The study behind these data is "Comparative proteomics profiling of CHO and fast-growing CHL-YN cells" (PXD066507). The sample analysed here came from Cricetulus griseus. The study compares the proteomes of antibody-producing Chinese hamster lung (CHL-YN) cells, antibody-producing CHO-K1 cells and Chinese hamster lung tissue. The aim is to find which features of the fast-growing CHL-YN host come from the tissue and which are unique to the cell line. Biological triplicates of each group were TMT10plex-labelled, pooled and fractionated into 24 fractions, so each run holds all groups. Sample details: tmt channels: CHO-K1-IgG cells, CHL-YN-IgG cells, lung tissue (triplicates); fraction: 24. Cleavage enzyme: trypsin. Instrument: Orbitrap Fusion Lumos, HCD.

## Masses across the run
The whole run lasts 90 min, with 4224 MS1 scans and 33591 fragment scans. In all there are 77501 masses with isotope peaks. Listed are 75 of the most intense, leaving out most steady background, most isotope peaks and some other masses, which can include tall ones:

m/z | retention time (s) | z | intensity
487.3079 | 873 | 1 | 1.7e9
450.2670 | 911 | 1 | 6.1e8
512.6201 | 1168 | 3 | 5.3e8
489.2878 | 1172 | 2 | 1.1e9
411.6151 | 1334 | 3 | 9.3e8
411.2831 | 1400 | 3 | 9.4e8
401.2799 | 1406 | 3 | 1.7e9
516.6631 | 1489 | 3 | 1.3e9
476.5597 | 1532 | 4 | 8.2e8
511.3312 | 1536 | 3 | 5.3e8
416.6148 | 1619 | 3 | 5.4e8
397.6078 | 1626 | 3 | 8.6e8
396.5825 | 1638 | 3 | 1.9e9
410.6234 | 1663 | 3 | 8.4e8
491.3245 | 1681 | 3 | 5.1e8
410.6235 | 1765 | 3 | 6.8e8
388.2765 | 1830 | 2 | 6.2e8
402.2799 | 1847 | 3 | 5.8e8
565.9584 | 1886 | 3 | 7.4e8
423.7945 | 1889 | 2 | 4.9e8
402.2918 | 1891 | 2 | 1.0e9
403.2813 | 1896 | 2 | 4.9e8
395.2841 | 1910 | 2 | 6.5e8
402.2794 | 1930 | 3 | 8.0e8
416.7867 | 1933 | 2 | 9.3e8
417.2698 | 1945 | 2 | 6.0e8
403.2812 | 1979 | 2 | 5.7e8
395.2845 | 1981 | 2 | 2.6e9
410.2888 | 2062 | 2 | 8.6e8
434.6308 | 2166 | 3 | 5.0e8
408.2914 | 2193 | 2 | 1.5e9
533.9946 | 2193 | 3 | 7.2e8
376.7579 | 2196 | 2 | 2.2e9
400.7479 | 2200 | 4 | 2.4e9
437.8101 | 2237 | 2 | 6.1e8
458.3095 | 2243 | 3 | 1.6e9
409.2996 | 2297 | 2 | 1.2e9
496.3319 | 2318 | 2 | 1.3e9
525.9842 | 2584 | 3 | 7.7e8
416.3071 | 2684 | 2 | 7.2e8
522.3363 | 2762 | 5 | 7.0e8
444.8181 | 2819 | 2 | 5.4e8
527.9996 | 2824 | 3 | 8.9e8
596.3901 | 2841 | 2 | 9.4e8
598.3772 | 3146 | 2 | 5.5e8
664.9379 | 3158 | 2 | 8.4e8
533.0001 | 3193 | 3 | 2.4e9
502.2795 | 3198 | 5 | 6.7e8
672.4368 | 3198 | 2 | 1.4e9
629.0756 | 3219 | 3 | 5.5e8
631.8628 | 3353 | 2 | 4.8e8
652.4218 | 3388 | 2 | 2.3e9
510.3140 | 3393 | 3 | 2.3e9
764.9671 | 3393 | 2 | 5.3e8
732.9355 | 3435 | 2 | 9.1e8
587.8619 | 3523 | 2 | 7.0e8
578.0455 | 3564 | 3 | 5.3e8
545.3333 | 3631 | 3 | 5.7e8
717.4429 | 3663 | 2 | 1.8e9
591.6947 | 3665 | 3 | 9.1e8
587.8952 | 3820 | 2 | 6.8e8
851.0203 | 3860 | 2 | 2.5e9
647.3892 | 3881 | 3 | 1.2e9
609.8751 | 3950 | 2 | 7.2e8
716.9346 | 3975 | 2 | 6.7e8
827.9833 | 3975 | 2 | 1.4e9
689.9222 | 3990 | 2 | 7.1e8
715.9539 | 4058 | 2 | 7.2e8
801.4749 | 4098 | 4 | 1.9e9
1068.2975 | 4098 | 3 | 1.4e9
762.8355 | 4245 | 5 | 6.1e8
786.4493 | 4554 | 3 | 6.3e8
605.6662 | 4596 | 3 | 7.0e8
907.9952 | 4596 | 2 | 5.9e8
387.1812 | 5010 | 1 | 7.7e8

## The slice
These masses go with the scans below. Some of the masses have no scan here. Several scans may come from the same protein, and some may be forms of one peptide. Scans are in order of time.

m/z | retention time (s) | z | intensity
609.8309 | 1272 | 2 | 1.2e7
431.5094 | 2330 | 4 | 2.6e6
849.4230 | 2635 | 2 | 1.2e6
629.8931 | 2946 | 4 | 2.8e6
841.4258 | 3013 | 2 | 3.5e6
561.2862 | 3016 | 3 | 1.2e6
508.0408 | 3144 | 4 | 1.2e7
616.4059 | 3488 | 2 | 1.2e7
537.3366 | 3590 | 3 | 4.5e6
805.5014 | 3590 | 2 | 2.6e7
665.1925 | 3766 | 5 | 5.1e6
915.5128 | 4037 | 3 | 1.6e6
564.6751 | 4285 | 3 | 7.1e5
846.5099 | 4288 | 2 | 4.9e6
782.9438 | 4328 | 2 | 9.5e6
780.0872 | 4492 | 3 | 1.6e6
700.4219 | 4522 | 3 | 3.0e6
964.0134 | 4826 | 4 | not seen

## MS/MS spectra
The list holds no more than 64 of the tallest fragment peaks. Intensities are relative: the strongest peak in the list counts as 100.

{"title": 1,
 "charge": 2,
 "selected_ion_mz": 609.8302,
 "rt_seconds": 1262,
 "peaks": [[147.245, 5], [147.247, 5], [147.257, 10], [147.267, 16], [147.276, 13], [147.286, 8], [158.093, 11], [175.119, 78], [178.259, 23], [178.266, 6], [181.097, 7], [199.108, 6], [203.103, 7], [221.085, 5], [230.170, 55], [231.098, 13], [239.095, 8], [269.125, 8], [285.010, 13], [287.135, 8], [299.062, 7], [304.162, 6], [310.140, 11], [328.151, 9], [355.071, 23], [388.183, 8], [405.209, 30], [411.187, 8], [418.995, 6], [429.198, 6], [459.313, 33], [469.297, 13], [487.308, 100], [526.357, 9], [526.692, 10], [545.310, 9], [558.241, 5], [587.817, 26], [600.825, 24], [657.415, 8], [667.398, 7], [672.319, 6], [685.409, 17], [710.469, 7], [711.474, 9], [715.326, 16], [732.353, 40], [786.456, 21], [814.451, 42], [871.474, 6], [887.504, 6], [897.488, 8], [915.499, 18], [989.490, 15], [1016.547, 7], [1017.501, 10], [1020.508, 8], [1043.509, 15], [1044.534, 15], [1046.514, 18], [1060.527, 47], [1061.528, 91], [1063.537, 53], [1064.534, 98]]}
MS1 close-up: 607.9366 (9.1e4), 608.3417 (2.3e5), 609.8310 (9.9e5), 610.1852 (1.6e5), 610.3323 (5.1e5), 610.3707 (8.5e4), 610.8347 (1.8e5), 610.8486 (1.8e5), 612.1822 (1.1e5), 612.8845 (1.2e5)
Call: [+42.0106]-SK[+229.1629]PTETER [99%]
From: Protein S100 (H671_1g3381, A0A061II04)
Peaks accounted for:
  158.09 y1-NH3
  175.12 y1
  230.17 intact tag
  287.14 y2-NH3
  304.16 y2
  310.14 int. PTE-H2O
  328.15 int. PTE
  388.18 y3-NH3
  405.21 y3
  429.20 int. PTET
  459.31 a2
  469.30 b2-H2O
  487.31 b2
  545.31 y7(2+)
  558.24 int. PTETE
  600.83 precursor-H2O(2+)
  657.42 a4
  667.40 b4-H2O
  685.41 b4
  715.33 y6-NH3
  732.35 y6
  786.46 a5
  814.45 b5
  887.50 a6
  897.49 b6-H2O
  915.50 b6
  1016.55 a7
  1044.53 b7

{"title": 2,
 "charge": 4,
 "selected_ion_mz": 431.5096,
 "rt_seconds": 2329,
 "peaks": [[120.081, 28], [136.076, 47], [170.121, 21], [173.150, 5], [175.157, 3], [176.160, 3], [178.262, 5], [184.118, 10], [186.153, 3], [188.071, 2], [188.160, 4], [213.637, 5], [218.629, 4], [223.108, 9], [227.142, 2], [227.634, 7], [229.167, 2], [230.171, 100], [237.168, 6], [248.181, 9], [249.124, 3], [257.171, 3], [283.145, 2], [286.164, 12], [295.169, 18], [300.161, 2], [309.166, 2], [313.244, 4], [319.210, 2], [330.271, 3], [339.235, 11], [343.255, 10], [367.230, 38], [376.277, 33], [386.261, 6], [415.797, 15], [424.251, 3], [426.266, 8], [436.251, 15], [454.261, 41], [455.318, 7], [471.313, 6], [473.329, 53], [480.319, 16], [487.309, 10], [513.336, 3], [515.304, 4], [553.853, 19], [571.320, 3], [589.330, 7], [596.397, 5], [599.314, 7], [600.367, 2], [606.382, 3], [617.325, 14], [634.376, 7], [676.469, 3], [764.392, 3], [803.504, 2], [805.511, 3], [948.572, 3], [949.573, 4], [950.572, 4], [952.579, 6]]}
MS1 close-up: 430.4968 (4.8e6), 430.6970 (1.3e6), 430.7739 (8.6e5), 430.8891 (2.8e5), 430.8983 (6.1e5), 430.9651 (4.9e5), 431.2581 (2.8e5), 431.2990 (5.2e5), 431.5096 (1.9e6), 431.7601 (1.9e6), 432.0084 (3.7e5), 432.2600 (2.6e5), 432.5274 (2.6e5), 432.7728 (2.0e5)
Call: [+229.1629]-HSYFEK[+229.1629]PK[+229.1629] [99%]
From: Protein Red (Ik, A0A9J7FCA0)
Peaks accounted for:
  120.08 immonium F
  136.08 immonium Y
  184.12 b1(2+)
  218.63 b2-H2O(2+)
  227.63 b2(2+)
  230.17 intact tag
  237.17 y2(2+)
  300.16 b3-H2O(2+)
  309.17 b3(2+)
  339.24 a1
  367.23 b1
  376.28 y1
  415.80 y3(2+)
  426.27 a2
  436.25 b2-H2O
  454.26 b2
  455.32 y2-H2O
  471.31 y4-H2O(2+)
  473.33 y2
  480.32 y4(2+)
  487.31 int. EK[+229.1629]
  553.85 y5(2+)
  589.33 a3
  599.31 b3-H2O
  617.33 b3
  634.38 int. FEK[+229.1629]
  764.39 b4

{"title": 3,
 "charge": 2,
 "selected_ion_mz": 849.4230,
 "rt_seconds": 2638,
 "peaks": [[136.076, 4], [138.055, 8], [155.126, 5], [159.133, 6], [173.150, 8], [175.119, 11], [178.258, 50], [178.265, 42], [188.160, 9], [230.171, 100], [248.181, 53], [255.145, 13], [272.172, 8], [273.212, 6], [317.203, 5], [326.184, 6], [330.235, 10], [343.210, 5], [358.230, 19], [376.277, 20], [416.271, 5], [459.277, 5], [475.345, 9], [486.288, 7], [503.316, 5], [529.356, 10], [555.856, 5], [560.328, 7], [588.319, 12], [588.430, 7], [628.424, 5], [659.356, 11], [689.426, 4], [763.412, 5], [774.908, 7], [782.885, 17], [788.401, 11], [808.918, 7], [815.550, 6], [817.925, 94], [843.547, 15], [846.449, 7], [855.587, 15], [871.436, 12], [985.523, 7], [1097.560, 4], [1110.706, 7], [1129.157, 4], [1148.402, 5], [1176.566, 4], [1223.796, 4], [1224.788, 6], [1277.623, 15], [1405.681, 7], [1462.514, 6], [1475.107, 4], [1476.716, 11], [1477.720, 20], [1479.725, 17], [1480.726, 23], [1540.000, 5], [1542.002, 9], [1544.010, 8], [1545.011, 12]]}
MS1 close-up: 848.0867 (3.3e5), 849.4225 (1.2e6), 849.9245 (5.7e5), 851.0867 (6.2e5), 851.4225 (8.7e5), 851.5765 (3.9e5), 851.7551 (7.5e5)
Call: [+229.1629]-QTEAEM[+15.9949]LYGSAPR [90%]
From: Protein regulator of cytokinesis 1 isoform X1 (Prc1, A0A9J7FMG0)
Peaks accounted for:
  136.08 immonium Y
  175.12 y1
  230.17 intact tag
  255.15 y2-NH3
  272.17 y2
  326.18 y3-NH3
  330.24 a1
  343.21 y3
  358.23 b1
  459.28 b2
  560.33 a3
  588.32 b3
  659.36 b4
  763.41 y7
  788.40 b5
  846.45 y8-CH4SO
  871.44 b6-CH4SO

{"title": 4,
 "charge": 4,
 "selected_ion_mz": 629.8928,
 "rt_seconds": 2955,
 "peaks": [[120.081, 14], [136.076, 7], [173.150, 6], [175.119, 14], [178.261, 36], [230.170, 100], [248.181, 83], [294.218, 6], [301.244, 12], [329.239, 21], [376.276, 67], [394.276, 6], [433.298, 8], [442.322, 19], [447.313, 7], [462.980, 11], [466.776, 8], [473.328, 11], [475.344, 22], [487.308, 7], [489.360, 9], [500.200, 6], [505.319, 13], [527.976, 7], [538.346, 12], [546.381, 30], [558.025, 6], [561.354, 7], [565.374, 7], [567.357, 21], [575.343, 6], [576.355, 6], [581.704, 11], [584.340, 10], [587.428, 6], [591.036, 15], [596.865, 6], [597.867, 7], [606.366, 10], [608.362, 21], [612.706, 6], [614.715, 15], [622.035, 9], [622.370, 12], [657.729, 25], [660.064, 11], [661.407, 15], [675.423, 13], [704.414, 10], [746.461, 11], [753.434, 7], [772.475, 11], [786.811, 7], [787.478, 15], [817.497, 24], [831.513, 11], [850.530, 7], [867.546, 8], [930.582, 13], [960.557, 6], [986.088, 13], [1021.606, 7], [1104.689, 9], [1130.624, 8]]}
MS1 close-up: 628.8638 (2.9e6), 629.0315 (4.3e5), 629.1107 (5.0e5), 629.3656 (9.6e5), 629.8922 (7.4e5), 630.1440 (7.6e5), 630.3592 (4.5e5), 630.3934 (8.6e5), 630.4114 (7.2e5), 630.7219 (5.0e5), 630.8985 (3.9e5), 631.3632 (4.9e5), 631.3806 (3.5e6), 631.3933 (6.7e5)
Call: [+229.1629]-K[+229.1629]SIIK[+229.1629]EPESAAEAVK[+229.1629] [99%]
From: ATP-dependent clpX-like chaperone, mitochondrial (Clpx, A0A8C2QM19)
Peaks accounted for:
  230.17 intact tag
  294.22 b1(2+)
  376.28 y1
  394.28 b3(2+)
  462.98 b6(3+)
  475.34 y2
  538.35 b8(3+)
  546.38 y3
  567.36 b9(3+)
  587.43 b1
  591.04 b10(3+)
  614.72 b11(3+)
  657.73 b12(3+)
  675.42 y4
  746.46 y5
  817.50 y6
  850.53 b9(2+)
  986.09 b12(2+)
  1021.61 b13(2+)
  1130.62 y9

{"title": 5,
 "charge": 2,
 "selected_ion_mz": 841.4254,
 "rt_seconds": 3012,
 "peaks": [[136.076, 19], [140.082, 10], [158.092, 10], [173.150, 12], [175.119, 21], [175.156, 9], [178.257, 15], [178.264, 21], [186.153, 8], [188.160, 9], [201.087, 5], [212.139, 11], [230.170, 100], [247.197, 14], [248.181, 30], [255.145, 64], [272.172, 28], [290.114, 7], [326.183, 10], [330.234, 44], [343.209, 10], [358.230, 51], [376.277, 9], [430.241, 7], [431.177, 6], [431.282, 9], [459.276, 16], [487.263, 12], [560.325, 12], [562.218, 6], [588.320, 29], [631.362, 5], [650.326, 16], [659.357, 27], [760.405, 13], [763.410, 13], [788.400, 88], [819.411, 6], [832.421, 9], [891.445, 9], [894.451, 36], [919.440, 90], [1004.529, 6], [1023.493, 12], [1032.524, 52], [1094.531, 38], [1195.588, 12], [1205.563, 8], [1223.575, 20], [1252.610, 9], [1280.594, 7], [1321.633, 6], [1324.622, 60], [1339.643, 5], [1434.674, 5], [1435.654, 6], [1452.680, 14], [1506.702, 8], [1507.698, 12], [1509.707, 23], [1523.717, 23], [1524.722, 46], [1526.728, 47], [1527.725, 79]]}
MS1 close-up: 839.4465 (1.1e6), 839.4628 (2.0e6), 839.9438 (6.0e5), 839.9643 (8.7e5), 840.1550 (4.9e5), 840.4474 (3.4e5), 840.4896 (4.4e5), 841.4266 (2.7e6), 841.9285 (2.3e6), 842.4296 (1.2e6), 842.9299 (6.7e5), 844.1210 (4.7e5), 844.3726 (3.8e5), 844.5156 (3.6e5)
Relative to scan 3, this peptide measures about 16.00 Da lighter. Shared peaks include that scan's b2, b3, b4, b5, y1, y2, y3 and y7.
Call: [+229.1629]-QTEAEMLYGSAPR [99%]
From: Protein regulator of cytokinesis 1 isoform X1 (Prc1, A0A9J7FMG0)
Peaks accounted for:
  136.08 immonium Y
  158.09 y1-NH3
  175.12 y1
  201.09 int. EA
  230.17 intact tag
  255.15 y2-NH3
  272.17 y2
  326.18 y3-NH3
  330.23 a1
  343.21 y3
  358.23 b1
  430.24 y4
  431.18 int. TEAE
  431.28 a2
  459.28 b2
  487.26 y5
  560.33 a3
  588.32 b3
  631.36 a4
  650.33 y6
  659.36 b4
  760.41 a5
  763.41 y7
  788.40 b5
  832.42 precursor-H2O(2+)
  891.45 a6
  894.45 y8
  919.44 b6
  1004.53 a7
  1023.49 y9
  1032.52 b7
  1094.53 y10
  1195.59 b8
  1205.56 y11-H2O
  1223.58 y11
  1252.61 b9
  1321.63 b10-H2O
  1324.62 y12
  1339.64 b10

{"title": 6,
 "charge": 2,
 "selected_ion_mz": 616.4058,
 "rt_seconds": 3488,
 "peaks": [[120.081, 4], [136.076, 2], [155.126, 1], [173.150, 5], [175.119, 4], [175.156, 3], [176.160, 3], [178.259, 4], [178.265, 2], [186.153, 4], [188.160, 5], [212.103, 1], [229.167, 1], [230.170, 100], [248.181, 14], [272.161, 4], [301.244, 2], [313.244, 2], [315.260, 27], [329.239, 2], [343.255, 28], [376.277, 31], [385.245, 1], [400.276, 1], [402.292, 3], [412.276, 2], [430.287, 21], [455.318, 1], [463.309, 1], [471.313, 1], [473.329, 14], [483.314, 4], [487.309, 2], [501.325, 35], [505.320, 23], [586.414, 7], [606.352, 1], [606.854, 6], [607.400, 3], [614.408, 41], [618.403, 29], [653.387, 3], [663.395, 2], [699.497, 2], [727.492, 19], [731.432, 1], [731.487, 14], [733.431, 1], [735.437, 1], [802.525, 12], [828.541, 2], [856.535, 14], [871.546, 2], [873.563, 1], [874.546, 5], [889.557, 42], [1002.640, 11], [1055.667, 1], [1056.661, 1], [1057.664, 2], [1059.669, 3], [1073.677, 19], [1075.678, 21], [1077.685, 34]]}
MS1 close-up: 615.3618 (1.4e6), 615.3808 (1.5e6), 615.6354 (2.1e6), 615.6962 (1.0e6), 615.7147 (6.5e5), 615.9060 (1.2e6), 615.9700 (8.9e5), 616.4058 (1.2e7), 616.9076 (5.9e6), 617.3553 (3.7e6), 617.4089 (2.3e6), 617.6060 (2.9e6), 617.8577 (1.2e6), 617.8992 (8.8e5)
Call: [+229.1629]-ISAIIEK[+229.1629] [99%]
From: Protein Red (Ik, A0A9J7FCA0)
Peaks accounted for:
  230.17 intact tag
  272.16 int. SAI
  315.26 a1
  343.26 b1
  376.28 y1
  385.25 int. SAII
  402.29 a2
  412.28 b2-H2O
  430.29 b2
  473.33 a3
  483.31 b3-H2O
  487.31 y2-H2O
  501.33 b3
  505.32 y2
  586.41 a4
  607.40 precursor-H2O(2+)
  614.41 b4
  618.40 y3
  699.50 a5
  727.49 b5
  731.49 y4
  802.53 y5
  828.54 a6
  856.54 b6
  871.55 y6-H2O
  889.56 y6

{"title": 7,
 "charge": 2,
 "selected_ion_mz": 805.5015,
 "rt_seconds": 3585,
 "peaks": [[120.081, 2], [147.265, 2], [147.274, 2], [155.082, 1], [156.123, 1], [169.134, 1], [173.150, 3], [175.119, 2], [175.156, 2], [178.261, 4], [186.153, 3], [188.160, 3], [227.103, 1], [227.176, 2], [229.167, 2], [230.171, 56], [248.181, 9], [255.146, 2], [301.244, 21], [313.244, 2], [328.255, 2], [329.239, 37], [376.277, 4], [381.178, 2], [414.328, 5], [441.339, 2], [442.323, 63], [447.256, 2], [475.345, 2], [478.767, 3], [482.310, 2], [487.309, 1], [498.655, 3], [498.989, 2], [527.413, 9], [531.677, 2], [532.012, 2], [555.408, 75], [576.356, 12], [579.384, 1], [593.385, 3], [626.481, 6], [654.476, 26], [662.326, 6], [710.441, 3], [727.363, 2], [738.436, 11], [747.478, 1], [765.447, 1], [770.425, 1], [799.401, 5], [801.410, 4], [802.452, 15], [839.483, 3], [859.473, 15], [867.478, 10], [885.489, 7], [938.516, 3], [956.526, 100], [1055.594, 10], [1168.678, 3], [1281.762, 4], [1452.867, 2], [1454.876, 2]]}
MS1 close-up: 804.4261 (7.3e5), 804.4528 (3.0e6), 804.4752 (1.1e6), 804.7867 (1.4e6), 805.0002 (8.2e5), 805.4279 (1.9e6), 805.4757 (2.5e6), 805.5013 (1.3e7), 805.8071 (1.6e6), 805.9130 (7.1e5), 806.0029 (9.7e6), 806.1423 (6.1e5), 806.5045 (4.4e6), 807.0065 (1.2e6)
Call: [+229.1629]-VLLVPGPEK[+229.1629]EA [99%]
From: Synaptic vesicle membrane protein VAT-1 homolog (A0A8C2LCW7)
Peaks accounted for:
  155.08 int. PG
  227.10 int. PE
  227.18 int. LL
  230.17 intact tag
  301.24 a1
  329.24 b1
  381.18 int. PGPE
  414.33 a2
  442.32 b2
  478.77 y7(2+)
  487.31 int. EK[+229.1629]
  527.41 a3
  555.41 b3
  576.36 y3
  626.48 a4
  654.48 b4
  738.44 int. PGPEK[+229.1629]
  802.45 y5
  859.47 y6
  867.48 int. PGPEK[+229.1629]E
  938.52 y7-H2O
  956.53 y7
  1055.59 y8
  1168.68 y9
  1281.76 y10

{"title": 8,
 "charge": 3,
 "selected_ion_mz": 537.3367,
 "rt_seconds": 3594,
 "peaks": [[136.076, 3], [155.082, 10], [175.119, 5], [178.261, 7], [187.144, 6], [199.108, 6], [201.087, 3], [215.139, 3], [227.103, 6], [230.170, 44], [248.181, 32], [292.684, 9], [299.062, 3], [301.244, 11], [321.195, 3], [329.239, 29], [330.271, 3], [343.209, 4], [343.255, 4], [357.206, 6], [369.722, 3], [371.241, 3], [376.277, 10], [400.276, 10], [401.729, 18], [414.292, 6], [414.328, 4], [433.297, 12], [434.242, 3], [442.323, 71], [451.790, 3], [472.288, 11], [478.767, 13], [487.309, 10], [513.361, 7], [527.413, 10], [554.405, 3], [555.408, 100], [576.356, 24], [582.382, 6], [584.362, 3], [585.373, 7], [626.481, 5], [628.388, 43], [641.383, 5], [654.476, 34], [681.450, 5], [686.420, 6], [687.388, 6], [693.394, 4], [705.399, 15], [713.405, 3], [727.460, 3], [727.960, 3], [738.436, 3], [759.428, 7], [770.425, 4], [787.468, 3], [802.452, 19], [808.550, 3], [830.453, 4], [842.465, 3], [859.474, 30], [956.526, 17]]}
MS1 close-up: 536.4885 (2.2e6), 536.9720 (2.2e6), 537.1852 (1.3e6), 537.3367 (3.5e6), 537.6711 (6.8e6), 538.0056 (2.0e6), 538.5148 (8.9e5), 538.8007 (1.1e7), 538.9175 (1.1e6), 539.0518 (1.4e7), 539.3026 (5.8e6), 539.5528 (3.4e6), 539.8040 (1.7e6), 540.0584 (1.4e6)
Same neutral mass as scan 7, at another charge and at about the same time. The peaks in common include that scan's b2, b3, b4, y3, y5, y6, y7 and y7(2+).
Call: [+229.1629]-VLLVPGPEK[+229.1629]EA [99%]
From: Synaptic vesicle membrane protein VAT-1 homolog (A0A8C2LCW7)
Peaks accounted for:
  155.08 int. PG
  199.11 int. PE-CO
  201.09 y2-H2O
  227.10 int. PE
  230.17 intact tag
  301.24 a1
  329.24 b1
  401.73 y5(2+)
  414.33 a2
  442.32 b2
  478.77 y7(2+)
  487.31 int. EK[+229.1629]
  527.41 a3
  555.41 b3
  576.36 y3
  584.36 int. PEK[+229.1629]
  626.48 a4
  641.38 y10(2+)
  654.48 b4
  687.39 y4-H2O
  705.40 y4
  713.41 int. PEK[+229.1629]E
  738.44 int. PGPEK[+229.1629]
  802.45 y5
  808.55 b6
  859.47 y6
  956.53 y7

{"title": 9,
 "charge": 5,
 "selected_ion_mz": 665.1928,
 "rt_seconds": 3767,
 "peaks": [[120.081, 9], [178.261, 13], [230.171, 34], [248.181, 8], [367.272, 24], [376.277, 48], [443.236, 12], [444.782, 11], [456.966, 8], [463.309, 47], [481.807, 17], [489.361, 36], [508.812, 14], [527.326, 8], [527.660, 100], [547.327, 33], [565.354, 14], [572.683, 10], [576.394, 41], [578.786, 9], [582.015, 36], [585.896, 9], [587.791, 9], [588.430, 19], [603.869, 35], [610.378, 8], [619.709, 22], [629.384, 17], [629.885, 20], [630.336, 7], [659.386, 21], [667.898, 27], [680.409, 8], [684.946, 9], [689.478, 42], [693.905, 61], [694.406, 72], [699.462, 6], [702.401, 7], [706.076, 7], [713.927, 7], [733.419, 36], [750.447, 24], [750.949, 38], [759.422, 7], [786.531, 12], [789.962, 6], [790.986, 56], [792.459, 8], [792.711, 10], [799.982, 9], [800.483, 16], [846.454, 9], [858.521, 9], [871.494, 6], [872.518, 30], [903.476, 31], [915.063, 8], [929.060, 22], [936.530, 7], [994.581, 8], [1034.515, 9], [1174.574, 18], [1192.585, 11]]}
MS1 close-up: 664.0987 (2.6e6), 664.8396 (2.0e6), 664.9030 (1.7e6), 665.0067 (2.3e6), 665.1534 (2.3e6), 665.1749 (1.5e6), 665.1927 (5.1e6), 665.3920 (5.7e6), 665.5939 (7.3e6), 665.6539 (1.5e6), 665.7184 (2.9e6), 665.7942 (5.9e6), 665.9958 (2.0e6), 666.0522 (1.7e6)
Call: [+229.1629]-EK[+229.1629]PK[+229.1629]PTPDYLMQLMNDK[+229.1629]K[+229.1629] [99%]
From: KH domain-containing RNA-binding protein QKI (LOC118238127, A0A8C2LXQ9)
Peaks accounted for:
  230.17 intact tag
  367.27 y2(2+)
  376.28 y1
  456.97 b6(3+)
  481.81 y4(2+)
  527.66 b8(3+)
  547.33 y5(2+)
  582.02 b9(3+)
  585.90 b4(2+)
  603.87 y6(2+)
  619.71 b10(3+)
  659.39 y7-NH3(2+)
  667.90 y7(2+)
  684.95 b6(2+)
  706.08 b12(3+)
  733.42 y8(2+)
  789.96 y9(2+)
  790.99 b8(2+)
  871.49 y10(2+)
  872.52 b9(2+)
  929.06 b10(2+)
  994.58 b11(2+)

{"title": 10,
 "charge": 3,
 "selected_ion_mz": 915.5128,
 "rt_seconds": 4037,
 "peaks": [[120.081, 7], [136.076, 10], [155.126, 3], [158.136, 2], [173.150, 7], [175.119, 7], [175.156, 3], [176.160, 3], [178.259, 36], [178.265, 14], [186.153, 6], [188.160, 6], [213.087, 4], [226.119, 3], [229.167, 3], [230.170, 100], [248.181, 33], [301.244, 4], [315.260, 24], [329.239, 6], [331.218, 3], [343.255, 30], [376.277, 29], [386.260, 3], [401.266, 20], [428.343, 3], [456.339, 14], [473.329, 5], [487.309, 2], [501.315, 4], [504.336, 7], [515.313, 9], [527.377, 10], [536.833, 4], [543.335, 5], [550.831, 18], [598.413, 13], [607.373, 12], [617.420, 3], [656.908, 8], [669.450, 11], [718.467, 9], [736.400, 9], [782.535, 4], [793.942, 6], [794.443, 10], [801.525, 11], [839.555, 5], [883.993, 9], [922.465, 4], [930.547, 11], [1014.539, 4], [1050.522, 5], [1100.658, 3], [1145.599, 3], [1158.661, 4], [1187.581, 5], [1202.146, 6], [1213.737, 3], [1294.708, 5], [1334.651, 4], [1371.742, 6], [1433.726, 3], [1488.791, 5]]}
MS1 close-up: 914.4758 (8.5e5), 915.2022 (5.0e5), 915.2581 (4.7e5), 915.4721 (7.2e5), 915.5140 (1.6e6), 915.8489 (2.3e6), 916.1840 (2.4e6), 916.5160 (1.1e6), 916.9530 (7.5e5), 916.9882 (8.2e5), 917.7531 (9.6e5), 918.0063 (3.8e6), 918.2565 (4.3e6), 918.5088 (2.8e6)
Call: [+229.1629]-LLAAALGYSERPDVEPDTLQK[+229.1629] [99%]
From: DIS3-like exonuclease 2 (Dis3l2, A0A9J7GSM0)
Peaks accounted for:
  136.08 immonium Y
  230.17 intact tag
  315.26 a1
  343.26 b1
  376.28 y1
  428.34 a2
  456.34 b2
  487.31 y2-NH3
  504.34 y2
  527.38 b3
  598.41 b4
  617.42 y3
  669.45 b5
  718.47 y4
  782.54 b6
  793.94 b13(2+)
  794.44 b13(2+) iso1
  839.56 b7
  930.55 y6
  1158.66 y8

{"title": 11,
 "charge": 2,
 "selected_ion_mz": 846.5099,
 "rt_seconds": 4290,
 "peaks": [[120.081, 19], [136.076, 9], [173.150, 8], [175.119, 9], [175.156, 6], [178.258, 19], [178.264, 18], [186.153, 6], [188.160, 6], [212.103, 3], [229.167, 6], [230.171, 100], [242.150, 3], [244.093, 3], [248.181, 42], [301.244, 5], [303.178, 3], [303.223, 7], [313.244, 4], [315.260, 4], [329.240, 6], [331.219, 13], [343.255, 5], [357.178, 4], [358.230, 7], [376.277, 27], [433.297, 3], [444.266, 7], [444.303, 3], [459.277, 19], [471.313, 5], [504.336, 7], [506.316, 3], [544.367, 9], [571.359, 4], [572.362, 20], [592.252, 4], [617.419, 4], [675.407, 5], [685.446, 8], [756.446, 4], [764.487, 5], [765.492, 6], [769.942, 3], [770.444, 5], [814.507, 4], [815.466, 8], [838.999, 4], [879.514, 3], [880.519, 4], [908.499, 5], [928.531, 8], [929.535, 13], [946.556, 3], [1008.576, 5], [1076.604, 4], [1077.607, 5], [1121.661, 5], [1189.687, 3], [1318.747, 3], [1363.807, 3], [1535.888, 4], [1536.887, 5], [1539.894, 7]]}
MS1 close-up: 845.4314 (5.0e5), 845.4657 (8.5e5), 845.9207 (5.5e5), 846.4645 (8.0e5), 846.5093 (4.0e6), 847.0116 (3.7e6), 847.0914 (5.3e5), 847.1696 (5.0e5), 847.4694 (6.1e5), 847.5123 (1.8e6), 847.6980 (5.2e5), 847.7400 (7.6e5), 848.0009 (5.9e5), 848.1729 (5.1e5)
Call: [+229.1629]-TQIIQDFLQK[+229.1629] [99%]
From: DNA ligase (Lig3, G3GTU1)
Peaks accounted for:
  120.08 immonium F
  230.17 intact tag
  303.22 a1
  331.22 b1
  357.18 int. IQD
  376.28 y1
  459.28 b2
  504.34 y2
  544.37 a3
  572.36 b3
  617.42 y3
  685.45 b4
  764.49 y4
  879.51 y5
  928.53 b6

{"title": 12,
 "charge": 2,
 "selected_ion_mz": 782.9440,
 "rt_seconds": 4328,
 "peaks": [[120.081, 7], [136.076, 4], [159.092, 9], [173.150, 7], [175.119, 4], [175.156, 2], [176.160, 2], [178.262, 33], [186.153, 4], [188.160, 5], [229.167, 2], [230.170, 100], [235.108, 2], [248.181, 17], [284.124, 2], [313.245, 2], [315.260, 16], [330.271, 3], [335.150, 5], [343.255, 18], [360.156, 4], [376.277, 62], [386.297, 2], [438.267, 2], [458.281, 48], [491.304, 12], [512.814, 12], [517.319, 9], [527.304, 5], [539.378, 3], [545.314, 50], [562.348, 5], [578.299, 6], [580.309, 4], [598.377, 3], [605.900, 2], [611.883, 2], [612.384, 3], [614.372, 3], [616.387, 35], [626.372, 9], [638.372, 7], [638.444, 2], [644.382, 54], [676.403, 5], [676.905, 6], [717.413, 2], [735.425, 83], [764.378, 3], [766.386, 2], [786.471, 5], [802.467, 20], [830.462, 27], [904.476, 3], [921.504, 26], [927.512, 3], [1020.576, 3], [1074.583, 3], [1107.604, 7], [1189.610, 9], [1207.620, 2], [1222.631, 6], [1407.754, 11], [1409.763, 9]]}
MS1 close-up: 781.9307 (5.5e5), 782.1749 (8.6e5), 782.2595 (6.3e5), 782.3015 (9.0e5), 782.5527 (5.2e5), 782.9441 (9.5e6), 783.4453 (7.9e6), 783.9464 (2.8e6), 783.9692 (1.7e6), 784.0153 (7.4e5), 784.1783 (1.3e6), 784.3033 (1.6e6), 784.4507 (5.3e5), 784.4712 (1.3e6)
Call: [+229.1629]-IDSVWPFDK[+229.1629] [99%]
From: Synaptic vesicle membrane protein VAT-1 homolog (A0A8C2LCW7)
Peaks accounted for:
  120.08 immonium F
  159.09 immonium W
  230.17 intact tag
  315.26 a1
  343.26 b1
  360.16 int. PFD
  376.28 y1
  458.28 b2
  491.30 y2
  517.32 a3
  527.30 b3-H2O
  545.31 b3
  616.39 a4
  626.37 b4-H2O
  638.37 y3
  644.38 b4
  717.41 y4-H2O
  735.43 y4
  802.47 a5
  830.46 b5
  904.48 y5-NH3
  921.50 y5
  927.51 b6
  1020.58 y6
  1074.58 b7
  1107.60 y7
  1189.61 b8
  1222.63 y8

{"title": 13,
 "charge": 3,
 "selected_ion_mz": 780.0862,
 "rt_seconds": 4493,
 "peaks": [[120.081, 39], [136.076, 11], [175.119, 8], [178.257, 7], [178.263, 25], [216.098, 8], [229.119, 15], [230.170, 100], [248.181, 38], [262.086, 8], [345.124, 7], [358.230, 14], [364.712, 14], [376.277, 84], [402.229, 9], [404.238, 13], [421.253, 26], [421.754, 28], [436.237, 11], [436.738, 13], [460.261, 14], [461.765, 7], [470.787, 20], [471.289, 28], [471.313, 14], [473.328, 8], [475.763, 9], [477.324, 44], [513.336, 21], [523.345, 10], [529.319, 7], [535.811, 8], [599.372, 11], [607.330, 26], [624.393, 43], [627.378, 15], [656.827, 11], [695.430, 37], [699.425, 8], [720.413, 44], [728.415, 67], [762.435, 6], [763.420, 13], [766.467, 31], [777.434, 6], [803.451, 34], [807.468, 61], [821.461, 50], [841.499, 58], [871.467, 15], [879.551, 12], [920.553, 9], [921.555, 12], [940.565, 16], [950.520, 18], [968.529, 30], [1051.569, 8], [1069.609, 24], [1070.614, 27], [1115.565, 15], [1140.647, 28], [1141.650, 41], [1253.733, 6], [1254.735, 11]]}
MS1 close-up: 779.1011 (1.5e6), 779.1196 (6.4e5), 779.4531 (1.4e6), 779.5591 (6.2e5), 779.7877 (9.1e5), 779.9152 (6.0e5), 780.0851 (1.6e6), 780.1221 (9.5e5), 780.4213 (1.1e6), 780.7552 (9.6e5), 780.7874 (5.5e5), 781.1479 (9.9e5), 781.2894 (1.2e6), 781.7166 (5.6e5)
Call: [+229.1629]-TEFLTFM[+15.9949]NTELAAFTK[+229.1629] [99%]
From: Protein S100 (H671_1g3381, A0A061II04)
Peaks accounted for:
  120.08 immonium F
  230.17 intact tag
  376.28 y1
  460.26 b2
  477.32 y2
  607.33 b3
  624.39 y3
  695.43 y4
  720.41 b4
  766.47 y5
  803.45 b5-H2O
  821.46 b5
  879.55 y6
  950.52 b6-H2O
  968.53 b6
  1051.57 b7-CH4SO
  1115.57 b7
Likely also present: [+229.1629]-QIQELVEAIVLPM[+15.9949]NHK[+229.1629], charge 3, m/z 779.45; its peaks: b2 471.31, y2 513.34, b3 599.37, y3 627.38, b4 728.42, b5 841.50, y5 871.47, b6 940.57, b7 1069.61, b8 1140.65, b9 1253.73

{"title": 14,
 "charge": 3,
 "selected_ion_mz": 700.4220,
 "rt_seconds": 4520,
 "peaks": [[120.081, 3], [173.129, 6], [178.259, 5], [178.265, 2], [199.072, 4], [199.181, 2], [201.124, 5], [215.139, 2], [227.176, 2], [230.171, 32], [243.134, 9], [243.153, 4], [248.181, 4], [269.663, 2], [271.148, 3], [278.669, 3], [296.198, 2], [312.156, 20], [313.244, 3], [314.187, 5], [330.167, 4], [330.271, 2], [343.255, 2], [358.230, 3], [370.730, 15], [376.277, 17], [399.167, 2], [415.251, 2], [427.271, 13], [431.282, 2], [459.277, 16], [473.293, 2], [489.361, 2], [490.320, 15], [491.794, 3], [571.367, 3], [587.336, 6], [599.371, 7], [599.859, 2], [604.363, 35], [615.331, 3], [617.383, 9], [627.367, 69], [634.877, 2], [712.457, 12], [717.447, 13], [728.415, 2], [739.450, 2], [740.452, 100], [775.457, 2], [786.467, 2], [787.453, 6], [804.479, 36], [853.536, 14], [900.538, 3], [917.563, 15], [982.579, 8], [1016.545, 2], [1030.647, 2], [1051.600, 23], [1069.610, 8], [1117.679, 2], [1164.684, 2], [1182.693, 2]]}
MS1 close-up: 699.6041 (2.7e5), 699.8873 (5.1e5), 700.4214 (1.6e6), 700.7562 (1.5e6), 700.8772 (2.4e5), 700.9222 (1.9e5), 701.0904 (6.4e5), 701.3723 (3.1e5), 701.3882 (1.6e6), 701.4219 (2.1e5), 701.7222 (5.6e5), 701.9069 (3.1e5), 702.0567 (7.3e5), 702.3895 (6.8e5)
Call: [+229.1629]-GATPAILESLISINNK[+229.1629] [99%]
From: Serine/threonine-protein kinase mTOR (Mtor, A0A9J7F8T9)
Peaks accounted for:
  173.13 int. SL-CO
  199.18 int. IL-CO
  201.12 int. SL
  215.14 int. LE-CO
  227.18 int. IL
  230.17 intact tag
  243.13 int. LE
  312.16 int. LES-H2O
  330.17 int. LES
  358.23 b2
  376.28 y1
  431.28 a3
  459.28 b3
  473.29 y2-NH3
  490.32 y2
  587.34 y3-NH3
  599.37 a5
  604.36 y3
  627.37 b5
  712.46 a6
  717.45 y4
  740.45 b6
  786.47 y5-H2O
  787.45 y5-NH3
  804.48 y5
  853.54 b7
  900.54 y6-NH3
  917.56 y6
  982.58 b8
  1030.65 y7
  1051.60 b9-H2O
  1069.61 b9
  1117.68 y8
  1164.68 b10-H2O
  1182.69 b10

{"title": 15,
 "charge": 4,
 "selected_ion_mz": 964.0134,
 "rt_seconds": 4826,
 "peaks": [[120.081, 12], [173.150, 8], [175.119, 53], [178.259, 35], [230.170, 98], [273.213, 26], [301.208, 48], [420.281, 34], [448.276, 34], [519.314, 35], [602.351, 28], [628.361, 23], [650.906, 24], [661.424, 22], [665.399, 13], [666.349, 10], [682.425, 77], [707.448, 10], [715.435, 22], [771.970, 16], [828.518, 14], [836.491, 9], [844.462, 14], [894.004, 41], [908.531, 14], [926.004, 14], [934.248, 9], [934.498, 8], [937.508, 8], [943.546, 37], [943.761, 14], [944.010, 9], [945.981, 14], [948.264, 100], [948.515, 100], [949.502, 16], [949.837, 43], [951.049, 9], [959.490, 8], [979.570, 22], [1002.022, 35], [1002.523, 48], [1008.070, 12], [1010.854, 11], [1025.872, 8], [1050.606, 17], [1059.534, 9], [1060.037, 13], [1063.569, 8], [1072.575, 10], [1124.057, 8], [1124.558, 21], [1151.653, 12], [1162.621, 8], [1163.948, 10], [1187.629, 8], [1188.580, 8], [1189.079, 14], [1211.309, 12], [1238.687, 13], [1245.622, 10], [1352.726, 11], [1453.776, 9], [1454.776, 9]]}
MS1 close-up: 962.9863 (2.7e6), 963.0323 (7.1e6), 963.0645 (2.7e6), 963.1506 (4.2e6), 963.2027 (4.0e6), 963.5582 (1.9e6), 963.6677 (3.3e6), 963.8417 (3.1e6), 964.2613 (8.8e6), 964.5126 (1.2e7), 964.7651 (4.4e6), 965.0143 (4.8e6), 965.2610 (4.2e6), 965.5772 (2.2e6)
Call: [+229.1629]-AFAM[+15.9949]IIDK[+229.1629]LEEDINSSMTNSTAASRPPVTLR [90%]
From: Poly(rC)-binding protein 1 (Pcbp1, G3HXL1)
Peaks accounted for:
  120.08 immonium F
  175.12 y1
  230.17 intact tag
  273.21 a1
  301.21 b1
  420.28 a2
  448.28 b2
  519.31 b3
  602.35 b4-CH4SO
  628.36 y12(2+)
  665.40 y6-NH3
  666.35 b4
  682.43 y6
  715.44 b5-CH4SO
  828.52 b6-CH4SO
  908.53 y8-NH3
  926.00 b12(2+)
  943.55 b7-CH4SO
  949.50 y24(3+)
  949.84 y24(3+) iso1
  979.57 y9-NH3
  1002.02 y19(2+)
  1002.52 y19(2+) iso1
  1050.61 y10-NH3
  1059.53 y20(2+)
  1060.04 y20(2+) iso1
  1124.06 y21(2+)
  1151.65 y11-NH3
  1188.58 y22(2+)
  1189.08 y22(2+) iso1
  1238.69 y12-NH3
  1352.73 y13-NH3
  1453.78 y14-NH3
  1454.78 y14-NH3 iso1

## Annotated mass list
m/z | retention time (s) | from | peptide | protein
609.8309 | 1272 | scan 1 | [+42.0106]-SK[+229.1629]PTETER | Protein S100 (A0A061II04)
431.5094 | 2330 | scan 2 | [+229.1629]-HSYFEK[+229.1629]PK[+229.1629] | Protein Red (A0A9J7FCA0)
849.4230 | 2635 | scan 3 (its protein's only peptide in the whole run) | [+229.1629]-QTEAEM[+15.9949]LYGSAPR | Prc1 (rests on one peptide)
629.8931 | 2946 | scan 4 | [+229.1629]-K[+229.1629]SIIK[+229.1629]EPESAAEAVK[+229.1629] | Clpx
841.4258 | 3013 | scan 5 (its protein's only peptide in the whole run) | [+229.1629]-QTEAEMLYGSAPR | Prc1 (rests on one peptide)
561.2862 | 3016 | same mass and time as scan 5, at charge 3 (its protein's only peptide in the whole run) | [+229.1629]-QTEAEMLYGSAPR | Prc1 (rests on one peptide)
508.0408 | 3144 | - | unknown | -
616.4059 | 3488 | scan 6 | [+229.1629]-ISAIIEK[+229.1629] | Protein Red (A0A9J7FCA0)
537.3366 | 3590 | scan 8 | [+229.1629]-VLLVPGPEK[+229.1629]EA | Synaptic vesicle membrane protein VAT-1 homolog (A0A8C2LCW7)
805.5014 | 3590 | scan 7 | [+229.1629]-VLLVPGPEK[+229.1629]EA | Synaptic vesicle membrane protein VAT-1 homolog (A0A8C2LCW7)
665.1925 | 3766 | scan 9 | [+229.1629]-EK[+229.1629]PK[+229.1629]PTPDYLMQLMNDK[+229.1629]K[+229.1629] | KH domain-containing RNA-binding protein QKI (A0A8C2LXQ9)
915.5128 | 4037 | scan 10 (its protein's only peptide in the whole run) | [+229.1629]-LLAAALGYSERPDVEPDTLQK[+229.1629] | Dis3l2 (rests on one peptide)
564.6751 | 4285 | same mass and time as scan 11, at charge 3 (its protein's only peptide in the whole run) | [+229.1629]-TQIIQDFLQK[+229.1629] | Lig3 (rests on one peptide)
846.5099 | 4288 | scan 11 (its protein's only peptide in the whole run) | [+229.1629]-TQIIQDFLQK[+229.1629] | Lig3 (rests on one peptide)
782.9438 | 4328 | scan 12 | [+229.1629]-IDSVWPFDK[+229.1629] | Synaptic vesicle membrane protein VAT-1 homolog (A0A8C2LCW7)
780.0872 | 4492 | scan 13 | [+229.1629]-TEFLTFM[+15.9949]NTELAAFTK[+229.1629] | Protein S100 (A0A061II04)
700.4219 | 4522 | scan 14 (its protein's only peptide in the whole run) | [+229.1629]-GATPAILESLISINNK[+229.1629] | Mtor (rests on one peptide)
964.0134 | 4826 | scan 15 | [+229.1629]-AFAM[+15.9949]IIDK[+229.1629]LEEDINSSMTNSTAASRPPVTLR | Pcbp1

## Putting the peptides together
- Scans 1 and 13: 2 peptides of Protein S100 (H671_1g3381, A0A061II04). These scans cover residues 2-9 and 34-49 of its 106 residues.
- Scans 2 and 6: 2 peptides of Protein Red (Ik, A0A9J7FCA0). These scans cover residues 381-388 and 535-541 of its 557 residues.
- Scans 7, 8 and 12: 2 peptides of Synaptic vesicle membrane protein VAT-1 homolog (A0A8C2LCW7). These scans cover residues 371-379 and 396-406 of its 406 residues.